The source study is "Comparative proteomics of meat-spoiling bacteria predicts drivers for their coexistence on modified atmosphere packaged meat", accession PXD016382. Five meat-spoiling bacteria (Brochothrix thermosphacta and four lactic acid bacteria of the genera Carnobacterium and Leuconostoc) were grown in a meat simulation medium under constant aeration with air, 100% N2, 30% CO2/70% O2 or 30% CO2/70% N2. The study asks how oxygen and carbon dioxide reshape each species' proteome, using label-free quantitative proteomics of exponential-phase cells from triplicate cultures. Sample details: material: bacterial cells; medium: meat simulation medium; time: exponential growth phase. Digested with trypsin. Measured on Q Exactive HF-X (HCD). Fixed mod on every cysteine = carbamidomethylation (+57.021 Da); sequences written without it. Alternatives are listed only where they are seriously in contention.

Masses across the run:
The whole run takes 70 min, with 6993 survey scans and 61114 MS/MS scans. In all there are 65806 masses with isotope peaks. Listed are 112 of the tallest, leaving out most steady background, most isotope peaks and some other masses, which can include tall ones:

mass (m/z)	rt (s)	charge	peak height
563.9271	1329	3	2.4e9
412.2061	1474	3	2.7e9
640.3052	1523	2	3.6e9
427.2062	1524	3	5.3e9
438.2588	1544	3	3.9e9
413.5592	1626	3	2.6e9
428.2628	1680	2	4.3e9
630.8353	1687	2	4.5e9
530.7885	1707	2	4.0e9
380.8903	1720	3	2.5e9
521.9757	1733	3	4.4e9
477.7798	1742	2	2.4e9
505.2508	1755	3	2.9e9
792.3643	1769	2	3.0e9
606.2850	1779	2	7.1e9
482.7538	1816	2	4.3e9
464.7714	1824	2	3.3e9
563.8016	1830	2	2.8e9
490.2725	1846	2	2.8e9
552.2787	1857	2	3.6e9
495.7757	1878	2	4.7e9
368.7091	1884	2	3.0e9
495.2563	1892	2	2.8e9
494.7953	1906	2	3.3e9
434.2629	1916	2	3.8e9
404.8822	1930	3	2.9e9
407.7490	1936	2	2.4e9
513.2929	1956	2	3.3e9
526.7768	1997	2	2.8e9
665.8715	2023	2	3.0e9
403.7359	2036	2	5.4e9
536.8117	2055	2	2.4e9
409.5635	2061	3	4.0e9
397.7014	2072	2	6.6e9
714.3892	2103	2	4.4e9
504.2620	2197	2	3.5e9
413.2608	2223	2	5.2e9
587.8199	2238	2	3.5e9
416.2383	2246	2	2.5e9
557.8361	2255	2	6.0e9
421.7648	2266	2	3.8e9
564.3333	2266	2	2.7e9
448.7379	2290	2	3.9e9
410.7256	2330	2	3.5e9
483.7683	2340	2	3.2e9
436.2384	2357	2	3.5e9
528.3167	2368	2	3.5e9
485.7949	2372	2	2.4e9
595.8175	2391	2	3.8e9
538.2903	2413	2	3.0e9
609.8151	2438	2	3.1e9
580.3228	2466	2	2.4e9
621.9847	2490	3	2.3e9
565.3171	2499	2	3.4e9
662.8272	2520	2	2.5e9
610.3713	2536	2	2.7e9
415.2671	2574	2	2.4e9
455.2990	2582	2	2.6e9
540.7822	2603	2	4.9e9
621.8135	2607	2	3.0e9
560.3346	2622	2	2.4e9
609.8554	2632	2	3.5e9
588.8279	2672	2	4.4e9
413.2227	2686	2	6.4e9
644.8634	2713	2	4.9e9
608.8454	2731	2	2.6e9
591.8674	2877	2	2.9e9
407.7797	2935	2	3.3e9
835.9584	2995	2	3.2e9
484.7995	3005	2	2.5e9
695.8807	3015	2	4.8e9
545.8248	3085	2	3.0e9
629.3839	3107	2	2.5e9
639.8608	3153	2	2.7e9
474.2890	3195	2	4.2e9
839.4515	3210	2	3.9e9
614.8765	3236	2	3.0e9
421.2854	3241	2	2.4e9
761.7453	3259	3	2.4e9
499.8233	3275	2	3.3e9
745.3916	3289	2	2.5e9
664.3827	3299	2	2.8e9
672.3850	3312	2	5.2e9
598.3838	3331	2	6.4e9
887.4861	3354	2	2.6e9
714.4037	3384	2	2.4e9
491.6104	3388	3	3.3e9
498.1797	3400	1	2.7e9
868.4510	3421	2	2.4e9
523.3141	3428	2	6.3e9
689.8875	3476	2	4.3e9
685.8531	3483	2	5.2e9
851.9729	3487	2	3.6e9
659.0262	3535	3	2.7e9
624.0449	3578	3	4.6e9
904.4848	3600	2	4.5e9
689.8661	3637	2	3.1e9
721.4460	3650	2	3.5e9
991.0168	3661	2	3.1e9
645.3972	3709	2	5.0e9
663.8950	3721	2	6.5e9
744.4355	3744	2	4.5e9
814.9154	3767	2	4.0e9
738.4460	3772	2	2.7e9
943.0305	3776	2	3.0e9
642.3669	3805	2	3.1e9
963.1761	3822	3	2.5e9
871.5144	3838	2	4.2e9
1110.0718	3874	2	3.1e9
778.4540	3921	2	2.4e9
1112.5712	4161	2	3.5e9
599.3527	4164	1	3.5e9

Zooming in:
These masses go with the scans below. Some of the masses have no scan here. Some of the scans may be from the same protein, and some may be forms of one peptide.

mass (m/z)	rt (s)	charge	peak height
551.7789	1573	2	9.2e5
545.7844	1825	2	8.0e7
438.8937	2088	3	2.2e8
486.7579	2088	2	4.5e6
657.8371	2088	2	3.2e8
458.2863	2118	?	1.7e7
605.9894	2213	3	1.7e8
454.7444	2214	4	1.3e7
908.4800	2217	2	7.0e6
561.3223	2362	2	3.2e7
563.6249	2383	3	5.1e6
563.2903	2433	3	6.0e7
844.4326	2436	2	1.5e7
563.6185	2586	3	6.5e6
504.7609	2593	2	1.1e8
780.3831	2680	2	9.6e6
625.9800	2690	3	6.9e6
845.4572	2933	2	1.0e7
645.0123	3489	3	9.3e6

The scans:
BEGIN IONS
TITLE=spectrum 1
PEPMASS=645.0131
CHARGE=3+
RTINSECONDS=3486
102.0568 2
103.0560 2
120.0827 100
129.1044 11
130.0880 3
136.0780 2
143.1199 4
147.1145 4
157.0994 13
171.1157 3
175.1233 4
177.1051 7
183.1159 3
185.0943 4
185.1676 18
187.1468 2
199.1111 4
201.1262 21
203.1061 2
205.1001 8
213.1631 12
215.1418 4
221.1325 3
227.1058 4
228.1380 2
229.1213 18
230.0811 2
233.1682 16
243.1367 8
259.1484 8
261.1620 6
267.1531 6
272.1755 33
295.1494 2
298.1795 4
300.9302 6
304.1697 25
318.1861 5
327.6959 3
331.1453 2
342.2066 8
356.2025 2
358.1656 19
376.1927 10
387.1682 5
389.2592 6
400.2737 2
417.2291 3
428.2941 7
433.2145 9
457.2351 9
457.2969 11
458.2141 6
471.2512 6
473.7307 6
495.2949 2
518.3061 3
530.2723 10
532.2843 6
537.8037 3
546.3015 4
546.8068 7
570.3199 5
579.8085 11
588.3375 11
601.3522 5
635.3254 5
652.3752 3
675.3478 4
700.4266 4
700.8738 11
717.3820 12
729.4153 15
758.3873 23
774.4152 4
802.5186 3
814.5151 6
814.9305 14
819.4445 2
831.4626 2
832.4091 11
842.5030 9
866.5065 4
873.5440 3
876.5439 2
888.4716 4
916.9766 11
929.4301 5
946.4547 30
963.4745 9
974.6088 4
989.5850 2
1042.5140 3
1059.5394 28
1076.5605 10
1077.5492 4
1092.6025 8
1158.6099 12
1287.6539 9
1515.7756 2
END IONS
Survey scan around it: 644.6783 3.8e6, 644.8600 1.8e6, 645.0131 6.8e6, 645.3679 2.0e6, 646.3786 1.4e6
Assignments: y(1) = 175.1233, y(2) = 272.1755, y(3) = 400.2737, y(4) = 457.2969, y(5) = 588.3375, y(6) = 717.3820, y(7) = 832.4091, y(8) = 946.4547, y(8)^2+ = 473.7307, y(9) = 1059.5394, y(9)^2+ = 530.2723, y(10) = 1158.6099, y(10)^2+ = 579.8085, y(11) = 1287.6539, y(12)^2+ = 700.8738, y(13) = 1515.7756, y(13)^2+ = 758.3873, y(14)^2+ = 814.9305, y(15)^2+ = 888.4716, y(16)^2+ = 916.9766, b(2) = 157.0994, b(3) = 304.1697, b(5) = 532.2843, b(7) = 774.4152, y(8)-NH3 = 929.4301, y(9)-NH3 = 1042.5140, y(11)-H2O^2+ = 635.3254, a(2) = 129.1044, internal GF-CO = 177.1051, internal VL-CO = 185.1676, internal LD-CO = 201.1262, internal GF = 205.1001, internal VL = 213.1631, internal IE-CO = 215.1418, internal LN = 228.1380, internal LD = 229.1213, internal ND = 230.0811, internal FL-CO = 233.1682, internal IE = 243.1367, internal FL = 261.1620, internal GFL = 318.1861, internal LDI = 342.2066, internal DIE = 358.1656, internal FLD = 376.1927, internal GFLD = 433.2145, internal DIEV = 457.2351, internal LDIE = 471.2512, immonium E = 102.0568, immonium F = 120.0827
Top hit: VGFLDIEVLNDEMGKPR at M+1
Assignment confidence: 99%
Lower-ranked matches: none in contention

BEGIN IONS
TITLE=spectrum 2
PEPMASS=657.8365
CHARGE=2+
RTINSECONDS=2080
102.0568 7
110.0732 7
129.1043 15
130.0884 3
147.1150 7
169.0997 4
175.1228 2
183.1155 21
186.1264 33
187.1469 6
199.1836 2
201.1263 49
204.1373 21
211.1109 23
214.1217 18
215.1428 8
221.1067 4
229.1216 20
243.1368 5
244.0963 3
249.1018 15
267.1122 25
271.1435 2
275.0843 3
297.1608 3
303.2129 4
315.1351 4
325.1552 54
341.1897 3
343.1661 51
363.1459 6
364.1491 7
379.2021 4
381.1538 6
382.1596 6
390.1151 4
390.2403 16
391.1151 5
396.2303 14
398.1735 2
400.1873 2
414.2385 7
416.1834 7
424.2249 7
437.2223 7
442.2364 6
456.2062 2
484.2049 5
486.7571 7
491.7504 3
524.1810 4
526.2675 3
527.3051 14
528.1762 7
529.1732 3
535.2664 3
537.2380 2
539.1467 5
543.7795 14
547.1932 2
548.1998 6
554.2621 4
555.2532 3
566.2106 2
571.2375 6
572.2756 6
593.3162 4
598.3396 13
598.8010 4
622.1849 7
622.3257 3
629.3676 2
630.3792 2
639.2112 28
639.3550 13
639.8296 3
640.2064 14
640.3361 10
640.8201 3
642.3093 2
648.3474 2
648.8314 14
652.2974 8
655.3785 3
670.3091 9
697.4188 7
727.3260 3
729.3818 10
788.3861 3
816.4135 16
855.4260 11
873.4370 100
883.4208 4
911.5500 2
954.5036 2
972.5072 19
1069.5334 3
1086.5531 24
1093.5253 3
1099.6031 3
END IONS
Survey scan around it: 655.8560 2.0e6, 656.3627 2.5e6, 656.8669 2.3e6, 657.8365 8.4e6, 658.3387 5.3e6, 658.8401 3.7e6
Assignments: y(1) = 147.1150, y(2) = 204.1373, y(4) = 390.2403, y(5) = 527.3051, y(6) = 598.3396, y(7) = 729.3818, y(8) = 816.4135, y(9) = 873.4370, y(9)^2+ = 437.2223, y(10) = 972.5072, y(10)^2+ = 486.7571, y(11) = 1086.5531, y(11)^2+ = 543.7795, y(12)^2+ = 593.3162, b(2) = 229.1216, b(3) = 343.1661, b(4) = 442.2364, y(1)-H2O = 129.1043, y(1)-NH3 = 130.0884, y(2)-H2O = 186.1264, y(9)-H2O = 855.4260, y(10)-H2O = 954.5036, y(11)-NH3 = 1069.5334, y(11)-NH3^2+ = 535.2664, b(2)-H2O = 211.1109, b(3)-H2O = 325.1552, b(4)-H2O = 424.2249, b(11)-H2O = 1093.5253, a(1) = 102.0568, a(2) = 201.1263, a(4) = 414.2385, precursor-H2O^2+ = 648.8314, internal VN = 214.1217, internal NVG = 271.1435, immonium H = 110.0732
Top hit: EVNVGSMAHSVGK
Assignment confidence: 99%
Lower-ranked matches: none in contention

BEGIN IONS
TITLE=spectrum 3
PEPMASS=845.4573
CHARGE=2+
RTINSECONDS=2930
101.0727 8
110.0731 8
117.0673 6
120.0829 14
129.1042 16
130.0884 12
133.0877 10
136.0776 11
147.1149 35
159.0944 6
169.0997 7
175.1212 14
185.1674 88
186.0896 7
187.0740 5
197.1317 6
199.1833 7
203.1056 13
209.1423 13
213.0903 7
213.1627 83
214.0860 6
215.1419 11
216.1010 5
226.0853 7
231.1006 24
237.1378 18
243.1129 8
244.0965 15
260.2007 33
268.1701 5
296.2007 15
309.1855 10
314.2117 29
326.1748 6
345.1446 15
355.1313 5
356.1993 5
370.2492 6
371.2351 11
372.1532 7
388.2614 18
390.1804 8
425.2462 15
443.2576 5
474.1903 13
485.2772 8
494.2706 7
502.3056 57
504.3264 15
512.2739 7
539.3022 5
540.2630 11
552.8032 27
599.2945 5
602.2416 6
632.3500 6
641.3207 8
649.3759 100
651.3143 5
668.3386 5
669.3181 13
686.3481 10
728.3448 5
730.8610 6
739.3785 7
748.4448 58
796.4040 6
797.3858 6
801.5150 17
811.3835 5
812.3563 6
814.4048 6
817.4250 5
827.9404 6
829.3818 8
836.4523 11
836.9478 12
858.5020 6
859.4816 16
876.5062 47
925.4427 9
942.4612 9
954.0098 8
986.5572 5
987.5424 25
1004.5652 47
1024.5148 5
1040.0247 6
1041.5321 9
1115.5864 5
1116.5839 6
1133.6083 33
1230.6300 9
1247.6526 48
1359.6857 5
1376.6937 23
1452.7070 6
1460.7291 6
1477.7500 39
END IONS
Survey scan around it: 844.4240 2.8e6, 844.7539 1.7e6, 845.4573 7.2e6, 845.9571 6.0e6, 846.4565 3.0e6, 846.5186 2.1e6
Assignments: y(1) = 147.1149, y(2) = 260.2007, y(3) = 388.2614, y(4) = 502.3056, y(5) = 649.3759, y(6) = 748.4448, y(7) = 876.5062, y(8) = 1004.5652, y(9) = 1133.6083, y(10) = 1247.6526, y(11) = 1376.6937, y(12) = 1477.7500, y(12)^2+ = 739.3785, b(2) = 213.1627, b(3) = 314.2117, b(4) = 443.2576, b(6) = 686.3481, b(7) = 814.4048, b(8) = 942.4612, b(9) = 1041.5321, y(1)-H2O = 129.1042, y(1)-NH3 = 130.0884, y(3)-H2O = 370.2492, y(3)-NH3 = 371.2351, y(4)-NH3 = 485.2772, y(5)-NH3 = 632.3500, y(7)-NH3 = 859.4816, y(8)-NH3 = 987.5424, y(8)-NH3^2+ = 494.2706, y(9)-NH3 = 1116.5839, y(10)-NH3 = 1230.6300, y(12)-NH3 = 1460.7291, y(12)-NH3^2+ = 730.8610, b(3)-H2O = 296.2007, b(4)-H2O = 425.2462, b(6)-H2O = 668.3386, b(6)-NH3 = 669.3181, b(7)-NH3 = 797.3858, b(8)-NH3 = 925.4427, b(9)-NH3 = 1024.5148, a(2) = 185.1674, precursor-H2O^2+ = 836.4523, precursor-NH3^2+ = 836.9478, internal LT-H2O = 197.1317, internal TE-CO = 203.1056, internal TE-H2O = 213.0903, internal LT = 215.1419, internal EN-CO = 216.1010, internal EN-H2O = 226.0853, internal TE = 231.1006, internal NQ = 243.1129, internal EN = 244.0965, internal TEN = 345.1446, internal QQV = 356.1993, internal FNQ = 390.1804, internal TENE = 474.1903, immonium Q = 101.0727, immonium F = 120.0829
Top hit: VLTENEQQVFNQLK
Assignment confidence: 99%
Lower-ranked matches: none in contention

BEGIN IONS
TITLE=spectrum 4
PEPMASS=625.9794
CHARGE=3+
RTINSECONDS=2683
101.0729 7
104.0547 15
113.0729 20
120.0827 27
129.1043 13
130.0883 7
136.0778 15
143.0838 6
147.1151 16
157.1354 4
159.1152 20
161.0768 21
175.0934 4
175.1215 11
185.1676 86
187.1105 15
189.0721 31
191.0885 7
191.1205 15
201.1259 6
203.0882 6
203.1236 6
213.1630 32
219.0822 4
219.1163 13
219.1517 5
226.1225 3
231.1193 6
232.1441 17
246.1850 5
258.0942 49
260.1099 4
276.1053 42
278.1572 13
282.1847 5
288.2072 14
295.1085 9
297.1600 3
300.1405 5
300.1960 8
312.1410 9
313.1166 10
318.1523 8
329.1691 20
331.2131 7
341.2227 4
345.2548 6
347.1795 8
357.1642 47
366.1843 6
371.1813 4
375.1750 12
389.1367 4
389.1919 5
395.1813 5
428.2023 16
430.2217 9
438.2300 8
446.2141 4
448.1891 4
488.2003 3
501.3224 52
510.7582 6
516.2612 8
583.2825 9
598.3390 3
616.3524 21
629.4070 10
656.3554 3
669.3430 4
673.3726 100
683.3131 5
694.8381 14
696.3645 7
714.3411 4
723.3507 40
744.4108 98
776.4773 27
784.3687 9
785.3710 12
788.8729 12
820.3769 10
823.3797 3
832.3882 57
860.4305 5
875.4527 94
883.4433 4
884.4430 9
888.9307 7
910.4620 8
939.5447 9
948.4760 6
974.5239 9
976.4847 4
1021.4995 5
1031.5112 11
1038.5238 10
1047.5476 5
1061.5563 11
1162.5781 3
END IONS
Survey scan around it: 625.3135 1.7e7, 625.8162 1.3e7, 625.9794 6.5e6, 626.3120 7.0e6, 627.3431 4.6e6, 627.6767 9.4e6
Assignments: y(1) = 147.1151, y(2) = 278.1572, y(5) = 683.3131, y(6) = 820.3769, y(7) = 948.4760, y(8) = 1047.5476, y(9) = 1162.5781, y(11)^2+ = 694.8381, y(12)^2+ = 723.3507, y(13)^2+ = 788.8729, y(14)^2+ = 832.3882, y(15)^2+ = 888.9307, b(2) = 213.1630, b(3) = 300.1960, y(1)-H2O = 129.1043, y(1)-NH3 = 130.0883, y(3)-H2O = 389.1919, y(4)-NH3^2+ = 260.1099, y(12)-H2O^2+ = 714.3411, y(14)-H2O^2+ = 823.3797, b(3)-H2O = 282.1847, a(2) = 185.1676, internal SMG-H2O = 258.0942, internal SMG = 276.1053, immonium M = 104.0547, immonium F = 120.0827
Top hit: VLSMGPEDVKHFEEMK
Assignment confidence: 99%
Lower-ranked matches: none in contention

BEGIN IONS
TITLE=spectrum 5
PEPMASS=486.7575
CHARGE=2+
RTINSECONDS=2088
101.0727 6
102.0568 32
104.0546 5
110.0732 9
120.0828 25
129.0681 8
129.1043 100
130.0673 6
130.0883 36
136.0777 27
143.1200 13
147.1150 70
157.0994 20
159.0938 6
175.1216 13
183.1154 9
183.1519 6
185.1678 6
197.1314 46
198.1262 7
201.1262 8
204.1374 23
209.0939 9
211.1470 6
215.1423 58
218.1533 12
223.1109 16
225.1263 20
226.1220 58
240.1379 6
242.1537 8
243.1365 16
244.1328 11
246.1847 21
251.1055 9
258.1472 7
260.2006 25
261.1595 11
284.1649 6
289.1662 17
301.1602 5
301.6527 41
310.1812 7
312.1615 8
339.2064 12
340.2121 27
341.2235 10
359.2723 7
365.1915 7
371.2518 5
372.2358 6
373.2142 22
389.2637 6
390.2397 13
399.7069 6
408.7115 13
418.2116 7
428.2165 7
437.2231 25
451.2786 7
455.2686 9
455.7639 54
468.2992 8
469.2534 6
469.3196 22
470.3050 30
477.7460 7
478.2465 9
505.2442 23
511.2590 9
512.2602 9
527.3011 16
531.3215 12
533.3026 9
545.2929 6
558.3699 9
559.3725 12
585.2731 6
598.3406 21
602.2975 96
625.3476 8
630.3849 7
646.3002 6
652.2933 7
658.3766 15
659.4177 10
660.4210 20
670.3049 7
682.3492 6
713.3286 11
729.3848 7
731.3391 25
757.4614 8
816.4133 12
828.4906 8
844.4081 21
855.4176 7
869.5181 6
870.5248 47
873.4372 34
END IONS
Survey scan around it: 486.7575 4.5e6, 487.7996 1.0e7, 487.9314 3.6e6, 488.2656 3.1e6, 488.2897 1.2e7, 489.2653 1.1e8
Relative to scan 2, the neutral mass is about 342.16 Da lighter. The two peak together, so the shorter may have broken off the longer in the ion source. Shared peaks include scan 2's y(2), y(4), y(5), y(6), y(7), y(8), y(9) and y(9)^2+.
Assignments: y(1) = 147.1150, y(2) = 204.1374, y(4) = 390.2397, y(5) = 527.3011, y(6) = 598.3406, y(7) = 729.3848, y(7)^2+ = 365.1915, y(8) = 816.4133, y(8)^2+ = 408.7115, y(9) = 873.4372, y(9)^2+ = 437.2231, b(2) = 157.0994, b(3) = 244.1328, b(7) = 670.3049, y(1)-NH3 = 130.0883, y(4)-NH3 = 373.2142, y(8)-H2O^2+ = 399.7069, y(9)-H2O^2+ = 428.2165, b(3)-H2O = 226.1220, b(7)-H2O = 652.2933, a(2) = 129.1043, precursor-NH3^2+ = 478.2465, immonium M = 104.0546, immonium H = 110.0732
Top hit: VGSMAHSVGK
Assignment confidence: 99%
Lower-ranked matches: none in contention

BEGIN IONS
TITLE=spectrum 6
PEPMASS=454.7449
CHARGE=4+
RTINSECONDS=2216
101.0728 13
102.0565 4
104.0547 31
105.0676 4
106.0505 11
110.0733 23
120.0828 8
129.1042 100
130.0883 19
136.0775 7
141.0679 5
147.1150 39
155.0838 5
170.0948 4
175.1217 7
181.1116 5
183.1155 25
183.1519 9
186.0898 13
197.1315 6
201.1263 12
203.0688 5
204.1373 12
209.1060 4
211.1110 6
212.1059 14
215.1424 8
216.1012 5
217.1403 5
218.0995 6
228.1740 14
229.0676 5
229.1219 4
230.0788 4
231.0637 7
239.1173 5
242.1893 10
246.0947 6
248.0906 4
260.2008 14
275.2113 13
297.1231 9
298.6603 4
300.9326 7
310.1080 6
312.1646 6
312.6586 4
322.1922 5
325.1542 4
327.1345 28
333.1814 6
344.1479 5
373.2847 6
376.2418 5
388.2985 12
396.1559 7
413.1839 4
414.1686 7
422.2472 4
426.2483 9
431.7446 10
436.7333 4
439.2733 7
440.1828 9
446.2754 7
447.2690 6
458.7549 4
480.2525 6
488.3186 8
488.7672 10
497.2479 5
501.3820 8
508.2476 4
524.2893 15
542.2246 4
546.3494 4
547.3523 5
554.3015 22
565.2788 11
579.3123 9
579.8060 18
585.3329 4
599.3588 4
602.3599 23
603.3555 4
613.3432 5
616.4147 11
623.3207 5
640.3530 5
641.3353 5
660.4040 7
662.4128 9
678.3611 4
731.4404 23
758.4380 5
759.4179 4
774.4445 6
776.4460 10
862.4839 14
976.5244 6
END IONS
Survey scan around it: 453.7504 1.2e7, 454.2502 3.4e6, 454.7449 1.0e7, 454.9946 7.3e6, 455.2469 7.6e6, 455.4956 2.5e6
Assignments: y(1) = 147.1150, y(2) = 275.2113, y(3) = 388.2985, y(4) = 501.3820, y(5) = 616.4147, y(6) = 731.4404, y(7) = 862.4839, y(7)^2+ = 431.7446, y(8) = 976.5244, y(8)^2+ = 488.7672, y(9)^2+ = 524.2893, b(2) = 228.1740, b(4) = 439.2733, b(5) = 554.3015, b(6) = 641.3353, y(1)-H2O = 129.1042, y(1)-NH3 = 130.0883, y(8)-NH3^2+ = 480.2525, y(10)-H2O^2+ = 579.3123, y(10)-NH3^2+ = 579.8060, b(4)-NH3 = 422.2472, b(6)-H2O = 623.3207, b(6)-H2O^2+ = 312.1646, b(6)-NH3^2+ = 312.6586, a(6) = 613.3432, internal PND = 327.1345, internal DDI = 344.1479, internal PNDS = 414.1686, internal PNDSQ = 542.2246, immonium Q = 101.0728, immonium M = 104.0547
Top hit: KVPNDSQANMDDILKK
Assignment confidence: 99%
Lower-ranked matches: none in contention

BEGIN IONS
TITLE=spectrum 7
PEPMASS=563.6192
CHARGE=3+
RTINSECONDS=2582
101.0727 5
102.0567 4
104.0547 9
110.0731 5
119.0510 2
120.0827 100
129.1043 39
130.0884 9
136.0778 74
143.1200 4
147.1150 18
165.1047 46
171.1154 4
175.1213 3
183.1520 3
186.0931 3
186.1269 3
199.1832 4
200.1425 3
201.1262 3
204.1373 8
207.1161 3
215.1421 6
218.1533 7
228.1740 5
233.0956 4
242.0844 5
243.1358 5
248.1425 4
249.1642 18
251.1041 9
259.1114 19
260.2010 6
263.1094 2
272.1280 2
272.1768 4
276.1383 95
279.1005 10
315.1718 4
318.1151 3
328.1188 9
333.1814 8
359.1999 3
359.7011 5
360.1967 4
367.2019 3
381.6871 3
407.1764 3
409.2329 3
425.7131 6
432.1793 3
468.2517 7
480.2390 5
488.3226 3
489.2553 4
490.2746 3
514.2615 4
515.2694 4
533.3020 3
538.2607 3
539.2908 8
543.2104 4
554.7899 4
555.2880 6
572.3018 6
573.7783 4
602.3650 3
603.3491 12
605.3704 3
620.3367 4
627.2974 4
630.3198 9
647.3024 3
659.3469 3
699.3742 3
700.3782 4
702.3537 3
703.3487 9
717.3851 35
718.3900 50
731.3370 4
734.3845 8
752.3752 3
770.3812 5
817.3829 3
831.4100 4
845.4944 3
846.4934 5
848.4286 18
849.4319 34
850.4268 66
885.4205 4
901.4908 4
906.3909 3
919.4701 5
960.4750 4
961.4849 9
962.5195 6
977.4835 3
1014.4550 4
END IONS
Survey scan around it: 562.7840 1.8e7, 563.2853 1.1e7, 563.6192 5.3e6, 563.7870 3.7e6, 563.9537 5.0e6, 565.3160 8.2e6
Assignments: y(1) = 147.1150, y(2) = 260.2010, y(4) = 488.3226, y(5) = 603.3491, y(6) = 734.3845, y(7) = 848.4286, y(8) = 919.4701, y(13)^2+ = 731.3370, b(2) = 228.1740, b(5) = 555.2880, b(7) = 770.3812, y(1)-H2O = 129.1043, y(1)-NH3 = 130.0884, y(7)-NH3 = 831.4100, y(9)-H2O^2+ = 515.2694, b(5)-NH3 = 538.2607, b(7)-H2O = 752.3752, immonium Q = 101.0727, immonium M = 104.0547
Top hit: KVPN(deam)DSQANMDDILK
Assignment confidence: 85%
Lower-ranked matches: none in contention

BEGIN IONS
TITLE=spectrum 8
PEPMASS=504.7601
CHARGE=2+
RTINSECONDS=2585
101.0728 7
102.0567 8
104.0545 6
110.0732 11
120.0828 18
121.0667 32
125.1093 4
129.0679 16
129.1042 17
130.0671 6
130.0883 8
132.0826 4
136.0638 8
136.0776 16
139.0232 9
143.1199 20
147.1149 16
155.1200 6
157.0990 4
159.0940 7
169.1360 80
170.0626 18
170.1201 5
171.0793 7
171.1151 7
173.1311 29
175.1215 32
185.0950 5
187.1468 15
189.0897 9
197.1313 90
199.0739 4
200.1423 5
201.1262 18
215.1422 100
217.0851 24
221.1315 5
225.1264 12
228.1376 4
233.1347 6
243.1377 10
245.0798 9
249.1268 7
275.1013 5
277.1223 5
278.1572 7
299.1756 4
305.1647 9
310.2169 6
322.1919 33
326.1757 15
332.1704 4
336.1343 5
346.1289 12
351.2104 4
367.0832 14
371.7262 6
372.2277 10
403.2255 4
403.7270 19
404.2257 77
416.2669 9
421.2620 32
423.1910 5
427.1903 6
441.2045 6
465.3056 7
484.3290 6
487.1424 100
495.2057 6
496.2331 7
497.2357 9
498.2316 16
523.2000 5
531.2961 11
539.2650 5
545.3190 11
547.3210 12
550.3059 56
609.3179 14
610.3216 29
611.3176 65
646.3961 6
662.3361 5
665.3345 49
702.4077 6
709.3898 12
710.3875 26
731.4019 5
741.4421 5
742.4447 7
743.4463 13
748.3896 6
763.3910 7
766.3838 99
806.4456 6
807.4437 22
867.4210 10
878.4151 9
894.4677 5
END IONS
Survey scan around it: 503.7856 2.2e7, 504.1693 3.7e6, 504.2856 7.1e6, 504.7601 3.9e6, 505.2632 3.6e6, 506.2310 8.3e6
Assignments: y(1) = 147.1149, y(4) = 550.3059, y(5) = 665.3345, b(2) = 215.1422, y(1)-H2O = 129.1042, y(1)-NH3 = 130.0883, b(2)-H2O = 197.1313, b(3)-H2O = 326.1757, b(4)-H2O = 441.2045, a(2) = 187.1468, immonium Q = 101.0728, immonium E = 102.0567, immonium F = 120.0828
Top hit: TIEDFQQK
Assignment confidence: 80%
Lower-ranked matches: none in contention

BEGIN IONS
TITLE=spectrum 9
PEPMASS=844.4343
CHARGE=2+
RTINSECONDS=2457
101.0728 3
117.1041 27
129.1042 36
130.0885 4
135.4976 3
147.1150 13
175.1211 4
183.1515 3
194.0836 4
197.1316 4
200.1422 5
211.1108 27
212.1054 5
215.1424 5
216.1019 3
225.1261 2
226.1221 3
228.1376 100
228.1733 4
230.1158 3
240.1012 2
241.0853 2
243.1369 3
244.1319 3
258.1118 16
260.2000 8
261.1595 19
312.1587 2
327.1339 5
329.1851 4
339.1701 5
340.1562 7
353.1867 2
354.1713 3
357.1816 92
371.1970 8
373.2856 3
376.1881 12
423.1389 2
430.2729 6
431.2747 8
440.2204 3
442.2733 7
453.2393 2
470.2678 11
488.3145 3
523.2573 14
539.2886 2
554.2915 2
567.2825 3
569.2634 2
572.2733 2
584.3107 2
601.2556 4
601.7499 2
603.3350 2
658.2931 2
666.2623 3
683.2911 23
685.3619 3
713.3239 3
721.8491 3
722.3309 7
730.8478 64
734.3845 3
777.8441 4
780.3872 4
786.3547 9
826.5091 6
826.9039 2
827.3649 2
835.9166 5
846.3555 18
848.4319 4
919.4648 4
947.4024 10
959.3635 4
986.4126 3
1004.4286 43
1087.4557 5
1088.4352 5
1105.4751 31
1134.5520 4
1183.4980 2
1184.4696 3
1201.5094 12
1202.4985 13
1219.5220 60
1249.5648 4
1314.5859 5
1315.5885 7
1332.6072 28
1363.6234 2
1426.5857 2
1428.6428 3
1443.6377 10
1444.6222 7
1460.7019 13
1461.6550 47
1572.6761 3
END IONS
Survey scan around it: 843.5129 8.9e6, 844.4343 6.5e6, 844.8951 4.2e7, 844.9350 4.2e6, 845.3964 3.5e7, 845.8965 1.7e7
Compared with scan 7, the neutral mass is about 0.98 Da lighter. Shared peaks include that scan's b(2), y(1), y(2), y(4), y(5), y(6), y(7) and y(8). Shifted by that mass, divided by the ion's charge: that scan's y(13)^2+ to 730.8478.
Assignments: y(1) = 147.1150, y(2) = 260.2000, y(3) = 373.2856, y(4) = 488.3145, y(5) = 603.3350, y(6) = 734.3845, y(7) = 848.4319, y(8) = 919.4648, y(10) = 1134.5520, y(11) = 1249.5648, y(12) = 1363.6234, y(13) = 1460.7019, y(13)^2+ = 730.8478, y(14)^2+ = 780.3872, b(2) = 228.1733, b(5) = 554.2915, b(12) = 1315.5885, b(12)^2+ = 658.2931, b(13) = 1428.6428, y(1)-H2O = 129.1042, y(1)-NH3 = 130.0885, y(13)-NH3 = 1443.6377, y(13)-H2O^2+ = 721.8491, y(13)-NH3^2+ = 722.3309, b(7)-H2O^2+ = 376.1881, b(11)-NH3 = 1183.4980, precursor-NH3^2+ = 835.9166, immonium Q = 101.0728
Top hit: KVPNDSQANMDDILK
Assignment confidence: 99%
Lower-ranked matches: none in contention
Looks chimeric with: VQEINTGTYCFDNK, charge 2, m/z 844.89; its peaks: b(2) = 228.1376, y(2) = 261.1595, b(3) = 357.1816, b(4) = 470.2678, y(4) = 523.2573, b(5) = 584.3107, y(5) = 683.2911, b(6) = 685.3619, y(6) = 846.3555, y(7) = 947.4024, y(8) = 1004.4286, y(9) = 1105.4751, y(10) = 1219.5220, y(11) = 1332.6072, y(12) = 1461.6550

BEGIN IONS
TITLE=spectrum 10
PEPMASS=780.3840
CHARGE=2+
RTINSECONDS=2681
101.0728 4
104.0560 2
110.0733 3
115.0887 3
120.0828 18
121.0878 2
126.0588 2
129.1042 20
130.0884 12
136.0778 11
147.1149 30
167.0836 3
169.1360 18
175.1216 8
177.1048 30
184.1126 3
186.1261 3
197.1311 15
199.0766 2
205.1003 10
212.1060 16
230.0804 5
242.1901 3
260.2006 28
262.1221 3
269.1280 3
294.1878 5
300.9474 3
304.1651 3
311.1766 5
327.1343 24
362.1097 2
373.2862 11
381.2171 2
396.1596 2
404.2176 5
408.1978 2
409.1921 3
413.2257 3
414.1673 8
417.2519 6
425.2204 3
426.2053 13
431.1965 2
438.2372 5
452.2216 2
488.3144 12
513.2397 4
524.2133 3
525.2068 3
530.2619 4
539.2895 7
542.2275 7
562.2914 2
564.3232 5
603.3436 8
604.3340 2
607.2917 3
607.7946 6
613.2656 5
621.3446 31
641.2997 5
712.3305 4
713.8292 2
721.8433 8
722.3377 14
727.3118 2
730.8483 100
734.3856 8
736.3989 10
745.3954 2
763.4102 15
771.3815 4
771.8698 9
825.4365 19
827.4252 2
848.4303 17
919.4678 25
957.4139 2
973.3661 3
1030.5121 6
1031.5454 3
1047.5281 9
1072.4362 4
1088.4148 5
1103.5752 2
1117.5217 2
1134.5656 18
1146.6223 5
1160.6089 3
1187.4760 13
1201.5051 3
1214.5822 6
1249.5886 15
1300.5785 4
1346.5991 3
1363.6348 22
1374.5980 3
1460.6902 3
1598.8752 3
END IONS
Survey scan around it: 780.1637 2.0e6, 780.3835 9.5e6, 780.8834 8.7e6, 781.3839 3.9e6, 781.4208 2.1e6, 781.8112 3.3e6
Compared with scan 9, this peptide measures about 128.10 Da lighter. The peaks in common include that scan's y(6), y(7), y(8), y(10), y(11), y(12), y(13) and y(13)^2+. Shifted by that mass: that scan's b(12) to 1187.4760 (b(11) here).
Assignments: y(1) = 147.1149, y(2) = 260.2006, y(3) = 373.2862, y(4) = 488.3144, y(5) = 603.3436, y(6) = 734.3856, y(7) = 848.4303, y(8) = 919.4678, y(9) = 1047.5281, y(10) = 1134.5656, y(11) = 1249.5886, y(12) = 1363.6348, y(13) = 1460.6902, y(13)^2+ = 730.8483, b(2) = 197.1311, b(3) = 311.1766, b(4) = 426.2053, b(5) = 513.2397, b(6) = 641.2997, b(7) = 712.3305, b(9) = 957.4139, b(11) = 1187.4760, y(1)-H2O = 129.1042, y(1)-NH3 = 130.0884, y(2)-H2O = 242.1901, y(12)-NH3 = 1346.5991, y(13)-H2O^2+ = 721.8433, y(13)-NH3^2+ = 722.3377, b(4)-H2O = 408.1978, a(2) = 169.1360, precursor-H2O^2+ = 771.3815, precursor-NH3^2+ = 771.8698, internal PN-CO = 184.1126, internal PN = 212.1060, internal ND = 230.0804, internal PND = 327.1343, internal MDD = 362.1097, internal PNDS = 414.1673, internal PNDSQ = 542.2275, internal PNDSQA = 613.2656, immonium Q = 101.0728, immonium M = 104.0560
Top hit: VPNDSQANMDDILK
Assignment confidence: 99%
Lower-ranked matches: none in contention

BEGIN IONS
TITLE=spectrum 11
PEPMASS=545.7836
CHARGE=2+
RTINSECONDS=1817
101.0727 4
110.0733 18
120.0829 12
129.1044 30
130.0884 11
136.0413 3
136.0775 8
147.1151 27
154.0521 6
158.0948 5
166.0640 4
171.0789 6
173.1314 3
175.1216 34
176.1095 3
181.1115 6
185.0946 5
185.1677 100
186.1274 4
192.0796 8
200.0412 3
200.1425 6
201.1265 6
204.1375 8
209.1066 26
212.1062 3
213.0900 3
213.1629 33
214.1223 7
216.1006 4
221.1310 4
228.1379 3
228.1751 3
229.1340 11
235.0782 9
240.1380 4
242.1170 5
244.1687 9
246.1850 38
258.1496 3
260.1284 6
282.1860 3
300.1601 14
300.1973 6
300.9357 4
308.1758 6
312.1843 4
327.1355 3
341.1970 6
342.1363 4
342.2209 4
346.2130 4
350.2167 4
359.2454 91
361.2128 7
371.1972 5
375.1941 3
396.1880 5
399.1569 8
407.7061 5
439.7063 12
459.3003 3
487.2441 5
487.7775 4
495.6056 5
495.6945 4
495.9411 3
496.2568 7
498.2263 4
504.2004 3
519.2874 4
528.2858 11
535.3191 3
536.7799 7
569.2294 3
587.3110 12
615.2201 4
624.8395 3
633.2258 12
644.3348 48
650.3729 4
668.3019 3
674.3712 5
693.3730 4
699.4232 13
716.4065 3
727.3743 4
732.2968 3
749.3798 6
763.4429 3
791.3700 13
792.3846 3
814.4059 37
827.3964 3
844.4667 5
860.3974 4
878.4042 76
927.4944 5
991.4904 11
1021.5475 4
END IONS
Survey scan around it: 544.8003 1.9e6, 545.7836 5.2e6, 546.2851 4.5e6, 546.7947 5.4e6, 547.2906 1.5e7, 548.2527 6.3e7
Compared with scan 4, the neutral mass is about 785.36 Da lighter. Recurring here: scan 4's b(2), b(3) and y(1). Moved by the same mass, divided by the ion's charge: that scan's y(13)^2+ to 396.1880 (y(7)^2+ here), y(14)^2+ to 439.7063 (y(8)^2+ here).
Assignments: y(1) = 147.1151, y(2) = 246.1850, y(3) = 361.2128, y(5) = 587.3110, y(6) = 644.3348, y(7) = 791.3700, y(7)^2+ = 396.1880, y(8) = 878.4042, y(8)^2+ = 439.7063, y(9) = 991.4904, b(2) = 213.1629, b(3) = 300.1973, y(1)-H2O = 129.1044, y(1)-NH3 = 130.0884, y(2)-H2O = 228.1751, y(7)-CH4SO = 727.3743, y(8)-CH4SO = 814.4059, y(8)-H2O = 860.3974, y(8)-CH4SO^2+ = 407.7061, y(9)-CH4SO = 927.4944, y(9)-H2O^2+ = 487.2441, b(3)-H2O = 282.1860, a(2) = 185.1677, precursor-H2O^2+ = 536.7799, internal LS-CO = 173.1314, internal LS = 201.1265, internal SM(ox) = 235.0782, internal PED = 342.1363, internal GPED = 399.1569
Top hit: VLSM(ox)GPEDVK
Assignment confidence: 99%
Lower-ranked matches: none in contention

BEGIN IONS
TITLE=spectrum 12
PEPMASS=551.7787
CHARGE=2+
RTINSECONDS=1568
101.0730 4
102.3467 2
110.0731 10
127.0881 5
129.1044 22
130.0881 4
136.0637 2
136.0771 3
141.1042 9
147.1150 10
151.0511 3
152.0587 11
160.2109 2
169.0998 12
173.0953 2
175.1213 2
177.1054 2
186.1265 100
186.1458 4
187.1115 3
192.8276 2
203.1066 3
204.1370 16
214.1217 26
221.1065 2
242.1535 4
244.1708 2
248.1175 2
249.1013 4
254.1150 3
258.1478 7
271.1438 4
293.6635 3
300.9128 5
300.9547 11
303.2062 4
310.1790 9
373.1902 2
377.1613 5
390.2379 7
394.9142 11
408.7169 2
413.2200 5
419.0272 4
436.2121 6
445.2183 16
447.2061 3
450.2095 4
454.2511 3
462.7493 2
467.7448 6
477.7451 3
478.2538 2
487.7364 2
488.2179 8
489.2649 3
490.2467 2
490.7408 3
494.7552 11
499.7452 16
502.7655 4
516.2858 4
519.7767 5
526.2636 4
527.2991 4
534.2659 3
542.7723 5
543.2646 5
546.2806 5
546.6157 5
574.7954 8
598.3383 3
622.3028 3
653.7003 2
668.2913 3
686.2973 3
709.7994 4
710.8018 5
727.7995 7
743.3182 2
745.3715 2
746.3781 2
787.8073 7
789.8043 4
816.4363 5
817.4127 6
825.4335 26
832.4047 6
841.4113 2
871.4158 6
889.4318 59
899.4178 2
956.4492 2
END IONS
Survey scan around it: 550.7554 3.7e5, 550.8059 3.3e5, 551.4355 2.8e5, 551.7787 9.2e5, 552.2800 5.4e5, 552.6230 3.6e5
Compared with scan 5, the neutral mass is about 130.04 Da heavier. The peaks in common include that scan's y(1), y(2), y(4), y(5) and y(6).
Assignments: y(1) = 147.1150, y(2) = 204.1370, y(3) = 303.2062, y(4) = 390.2379, y(5) = 527.2991, y(6) = 598.3383, y(7) = 745.3715, y(7)^2+ = 373.1902, y(8) = 832.4047, y(9) = 889.4318, y(9)^2+ = 445.2183, y(10)^2+ = 494.7552, b(2) = 214.1217, b(3) = 271.1438, b(9) = 899.4178, b(9)^2+ = 450.2095, b(10) = 956.4492, y(1)-H2O = 129.1044, y(1)-NH3 = 130.0881, y(2)-NH3 = 187.1115, y(9)-CH4SO = 825.4335, y(9)-H2O = 871.4158, y(9)-CH4SO^2+ = 413.2200, y(9)-H2O^2+ = 436.2121, b(3)-NH3 = 254.1150, a(2) = 186.1265, precursor-CH4SO^2+ = 519.7767, precursor-H2O^2+ = 542.7723, precursor-NH3^2+ = 543.2646, immonium H = 110.0731
Top hit: NVGSM(ox)AHSVGK
Assignment confidence: 99%
Lower-ranked matches: none in contention

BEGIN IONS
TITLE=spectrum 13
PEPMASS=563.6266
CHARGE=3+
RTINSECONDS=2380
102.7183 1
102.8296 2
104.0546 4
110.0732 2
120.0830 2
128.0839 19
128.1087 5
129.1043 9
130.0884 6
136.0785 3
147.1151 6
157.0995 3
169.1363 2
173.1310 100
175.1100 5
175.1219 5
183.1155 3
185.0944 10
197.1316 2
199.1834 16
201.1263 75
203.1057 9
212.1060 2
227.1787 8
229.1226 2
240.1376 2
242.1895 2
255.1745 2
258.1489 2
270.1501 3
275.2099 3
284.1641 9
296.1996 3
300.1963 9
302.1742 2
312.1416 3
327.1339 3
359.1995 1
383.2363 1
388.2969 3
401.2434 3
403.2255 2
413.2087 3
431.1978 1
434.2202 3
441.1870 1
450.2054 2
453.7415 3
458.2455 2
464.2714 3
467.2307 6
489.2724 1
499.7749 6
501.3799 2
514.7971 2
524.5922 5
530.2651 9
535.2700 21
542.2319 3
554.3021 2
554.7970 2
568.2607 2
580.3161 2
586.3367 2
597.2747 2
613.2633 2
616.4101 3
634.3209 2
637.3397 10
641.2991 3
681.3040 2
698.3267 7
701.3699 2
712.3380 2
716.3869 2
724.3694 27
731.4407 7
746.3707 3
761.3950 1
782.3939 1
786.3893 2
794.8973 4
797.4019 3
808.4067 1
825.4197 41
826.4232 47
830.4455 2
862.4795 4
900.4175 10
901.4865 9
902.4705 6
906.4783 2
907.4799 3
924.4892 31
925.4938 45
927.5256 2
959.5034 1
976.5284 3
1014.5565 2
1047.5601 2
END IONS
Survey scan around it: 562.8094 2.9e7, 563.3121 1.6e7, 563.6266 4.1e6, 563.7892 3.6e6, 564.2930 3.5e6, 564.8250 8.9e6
Assignments: y(1) = 147.1151, y(2) = 275.2099, y(3) = 388.2969, y(4) = 501.3799, y(5) = 616.4101, y(6) = 731.4407, y(7) = 862.4795, y(8) = 976.5284, y(9) = 1047.5601, y(13)^2+ = 746.3707, y(14)^2+ = 794.8973, y(14)^3+ = 530.2651, b(2) = 197.1316, b(6) = 641.2991, b(7) = 712.3380, y(1)-H2O = 129.1043, y(1)-NH3 = 130.0884, y(5)-NH3^2+ = 300.1963, y(8)-NH3 = 959.5034, y(14)-NH3^2+ = 786.3893, a(2) = 169.1363, immonium M = 104.0546
Top hit: VPNDSQANMDDILKK at M+1
Assignment confidence: 90%
Lower-ranked matches: none in contention

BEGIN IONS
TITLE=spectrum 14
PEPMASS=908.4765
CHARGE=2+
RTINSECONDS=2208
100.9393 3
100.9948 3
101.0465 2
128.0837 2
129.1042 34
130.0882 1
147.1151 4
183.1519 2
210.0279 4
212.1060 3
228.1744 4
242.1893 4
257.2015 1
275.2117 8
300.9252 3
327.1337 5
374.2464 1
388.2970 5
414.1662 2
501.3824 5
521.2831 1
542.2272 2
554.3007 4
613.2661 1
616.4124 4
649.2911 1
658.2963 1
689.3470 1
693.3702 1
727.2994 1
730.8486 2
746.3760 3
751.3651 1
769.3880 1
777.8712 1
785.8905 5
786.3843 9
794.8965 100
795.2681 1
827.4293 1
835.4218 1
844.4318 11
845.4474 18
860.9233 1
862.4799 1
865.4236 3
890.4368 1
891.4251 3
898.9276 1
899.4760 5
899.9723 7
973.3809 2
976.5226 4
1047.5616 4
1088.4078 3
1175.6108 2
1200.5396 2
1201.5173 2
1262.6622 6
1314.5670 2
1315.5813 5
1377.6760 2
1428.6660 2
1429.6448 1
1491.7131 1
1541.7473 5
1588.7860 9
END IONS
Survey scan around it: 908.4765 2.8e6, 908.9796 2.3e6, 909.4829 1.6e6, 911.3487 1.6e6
Same neutral mass as scan 6, at another charge and at about the same time. Shared peaks include that scan's b(5), y(1), y(2), y(3), y(4), y(5), y(7) and y(8).
Assignments: y(1) = 147.1151, y(2) = 275.2117, y(3) = 388.2970, y(4) = 501.3824, y(5) = 616.4124, y(7) = 862.4799, y(8) = 976.5226, y(9) = 1047.5616, y(10) = 1175.6108, y(11) = 1262.6622, y(12) = 1377.6760, y(12)^2+ = 689.3470, y(13) = 1491.7131, y(13)^2+ = 746.3760, y(14) = 1588.7860, y(14)^2+ = 794.8965, y(15)^2+ = 844.4318, b(2) = 228.1744, b(5) = 554.3007, b(7) = 769.3880, b(11) = 1200.5396, b(12) = 1315.5813, b(12)^2+ = 658.2963, b(13) = 1428.6660, b(14) = 1541.7473, b(15)^2+ = 835.4218, y(1)-H2O = 129.1042, y(1)-NH3 = 130.0882, y(2)-H2O = 257.2015, y(7)-NH3 = 845.4474, y(14)-H2O^2+ = 785.8905, y(14)-NH3^2+ = 786.3843, b(12)-H2O^2+ = 649.2911, precursor-H2O^2+ = 899.4760, precursor-NH3^2+ = 899.9723, internal PN = 212.1060, internal LK = 242.1893, internal PND = 327.1337, internal PNDS = 414.1662, internal PNDSQ = 542.2272, internal PNDSQA = 613.2661
Top hit: KVPNDSQANMDDILKK
Assignment confidence: 99%
Lower-ranked matches: none in contention

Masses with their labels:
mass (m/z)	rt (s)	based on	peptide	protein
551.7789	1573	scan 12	NVGSM(ox)AHSVGK	PTS system mannose-specific EIIAB component (A0A2R8A4Z0)
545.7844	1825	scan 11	VLSM(ox)GPEDVK	PTS system mannose-specific EIIAB component (A0A2R8A4Z0)
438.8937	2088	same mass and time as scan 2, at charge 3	EVNVGSMAHSVGK	PTS system mannose-specific EIIAB component (A0A2R8A4Z0)
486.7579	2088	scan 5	VGSMAHSVGK	PTS system mannose-specific EIIAB component (A0A2R8A4Z0)
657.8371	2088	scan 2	EVNVGSMAHSVGK	PTS system mannose-specific EIIAB component (A0A2R8A4Z0)
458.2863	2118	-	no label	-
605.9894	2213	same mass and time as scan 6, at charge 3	KVPNDSQANMDDILKK	PTS system mannose-specific EIIAB component (A0A2R8A4Z0)
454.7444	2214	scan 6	KVPNDSQANMDDILKK	PTS system mannose-specific EIIAB component (A0A2R8A4Z0)
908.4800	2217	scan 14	KVPNDSQANMDDILKK	PTS system mannose-specific EIIAB component (A0A2R8A4Z0)
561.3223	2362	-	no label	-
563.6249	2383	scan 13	VPNDSQANMDDILKK at M+1	PTS system mannose-specific EIIAB component (A0A2R8A4Z0)
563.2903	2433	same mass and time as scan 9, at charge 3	KVPNDSQANMDDILK	PTS system mannose-specific EIIAB component (A0A2R8A4Z0)
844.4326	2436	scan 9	KVPNDSQANMDDILK	PTS system mannose-specific EIIAB component (A0A2R8A4Z0)
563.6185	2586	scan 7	KVPN(deam)DSQANMDDILK	PTS system mannose-specific EIIAB component (A0A2R8A4Z0)
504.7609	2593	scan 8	TIEDFQQK (uncertain)	-
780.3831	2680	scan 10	VPNDSQANMDDILK	PTS system mannose-specific EIIAB component (A0A2R8A4Z0)
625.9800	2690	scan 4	VLSMGPEDVKHFEEMK	PTS system mannose-specific EIIAB component (A0A2R8A4Z0)
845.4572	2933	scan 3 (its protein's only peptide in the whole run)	VLTENEQQVFNQLK	acpS (rests on one peptide)
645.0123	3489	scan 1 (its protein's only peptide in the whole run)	VGFLDIEVLNDEMGKPR at M+1	acpS (rests on one peptide)

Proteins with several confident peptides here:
- Scans 1 and 3: 2 peptides of Holo-[acyl-carrier-protein] synthase (acpS, A0A2R7ZVL4). These scans cover residues 29-42 and 71-87 of its 117 residues.
- Scans 2, 4, 5, 6, 7, 9, 10, 11, 12, 13 and 14: 9 peptides of PTS system mannose-specific EIIAB component (CKN69_02930, A0A2R8A4Z0). These scans cover residues 264-276, 282-297 and 307-322 of its 331 residues.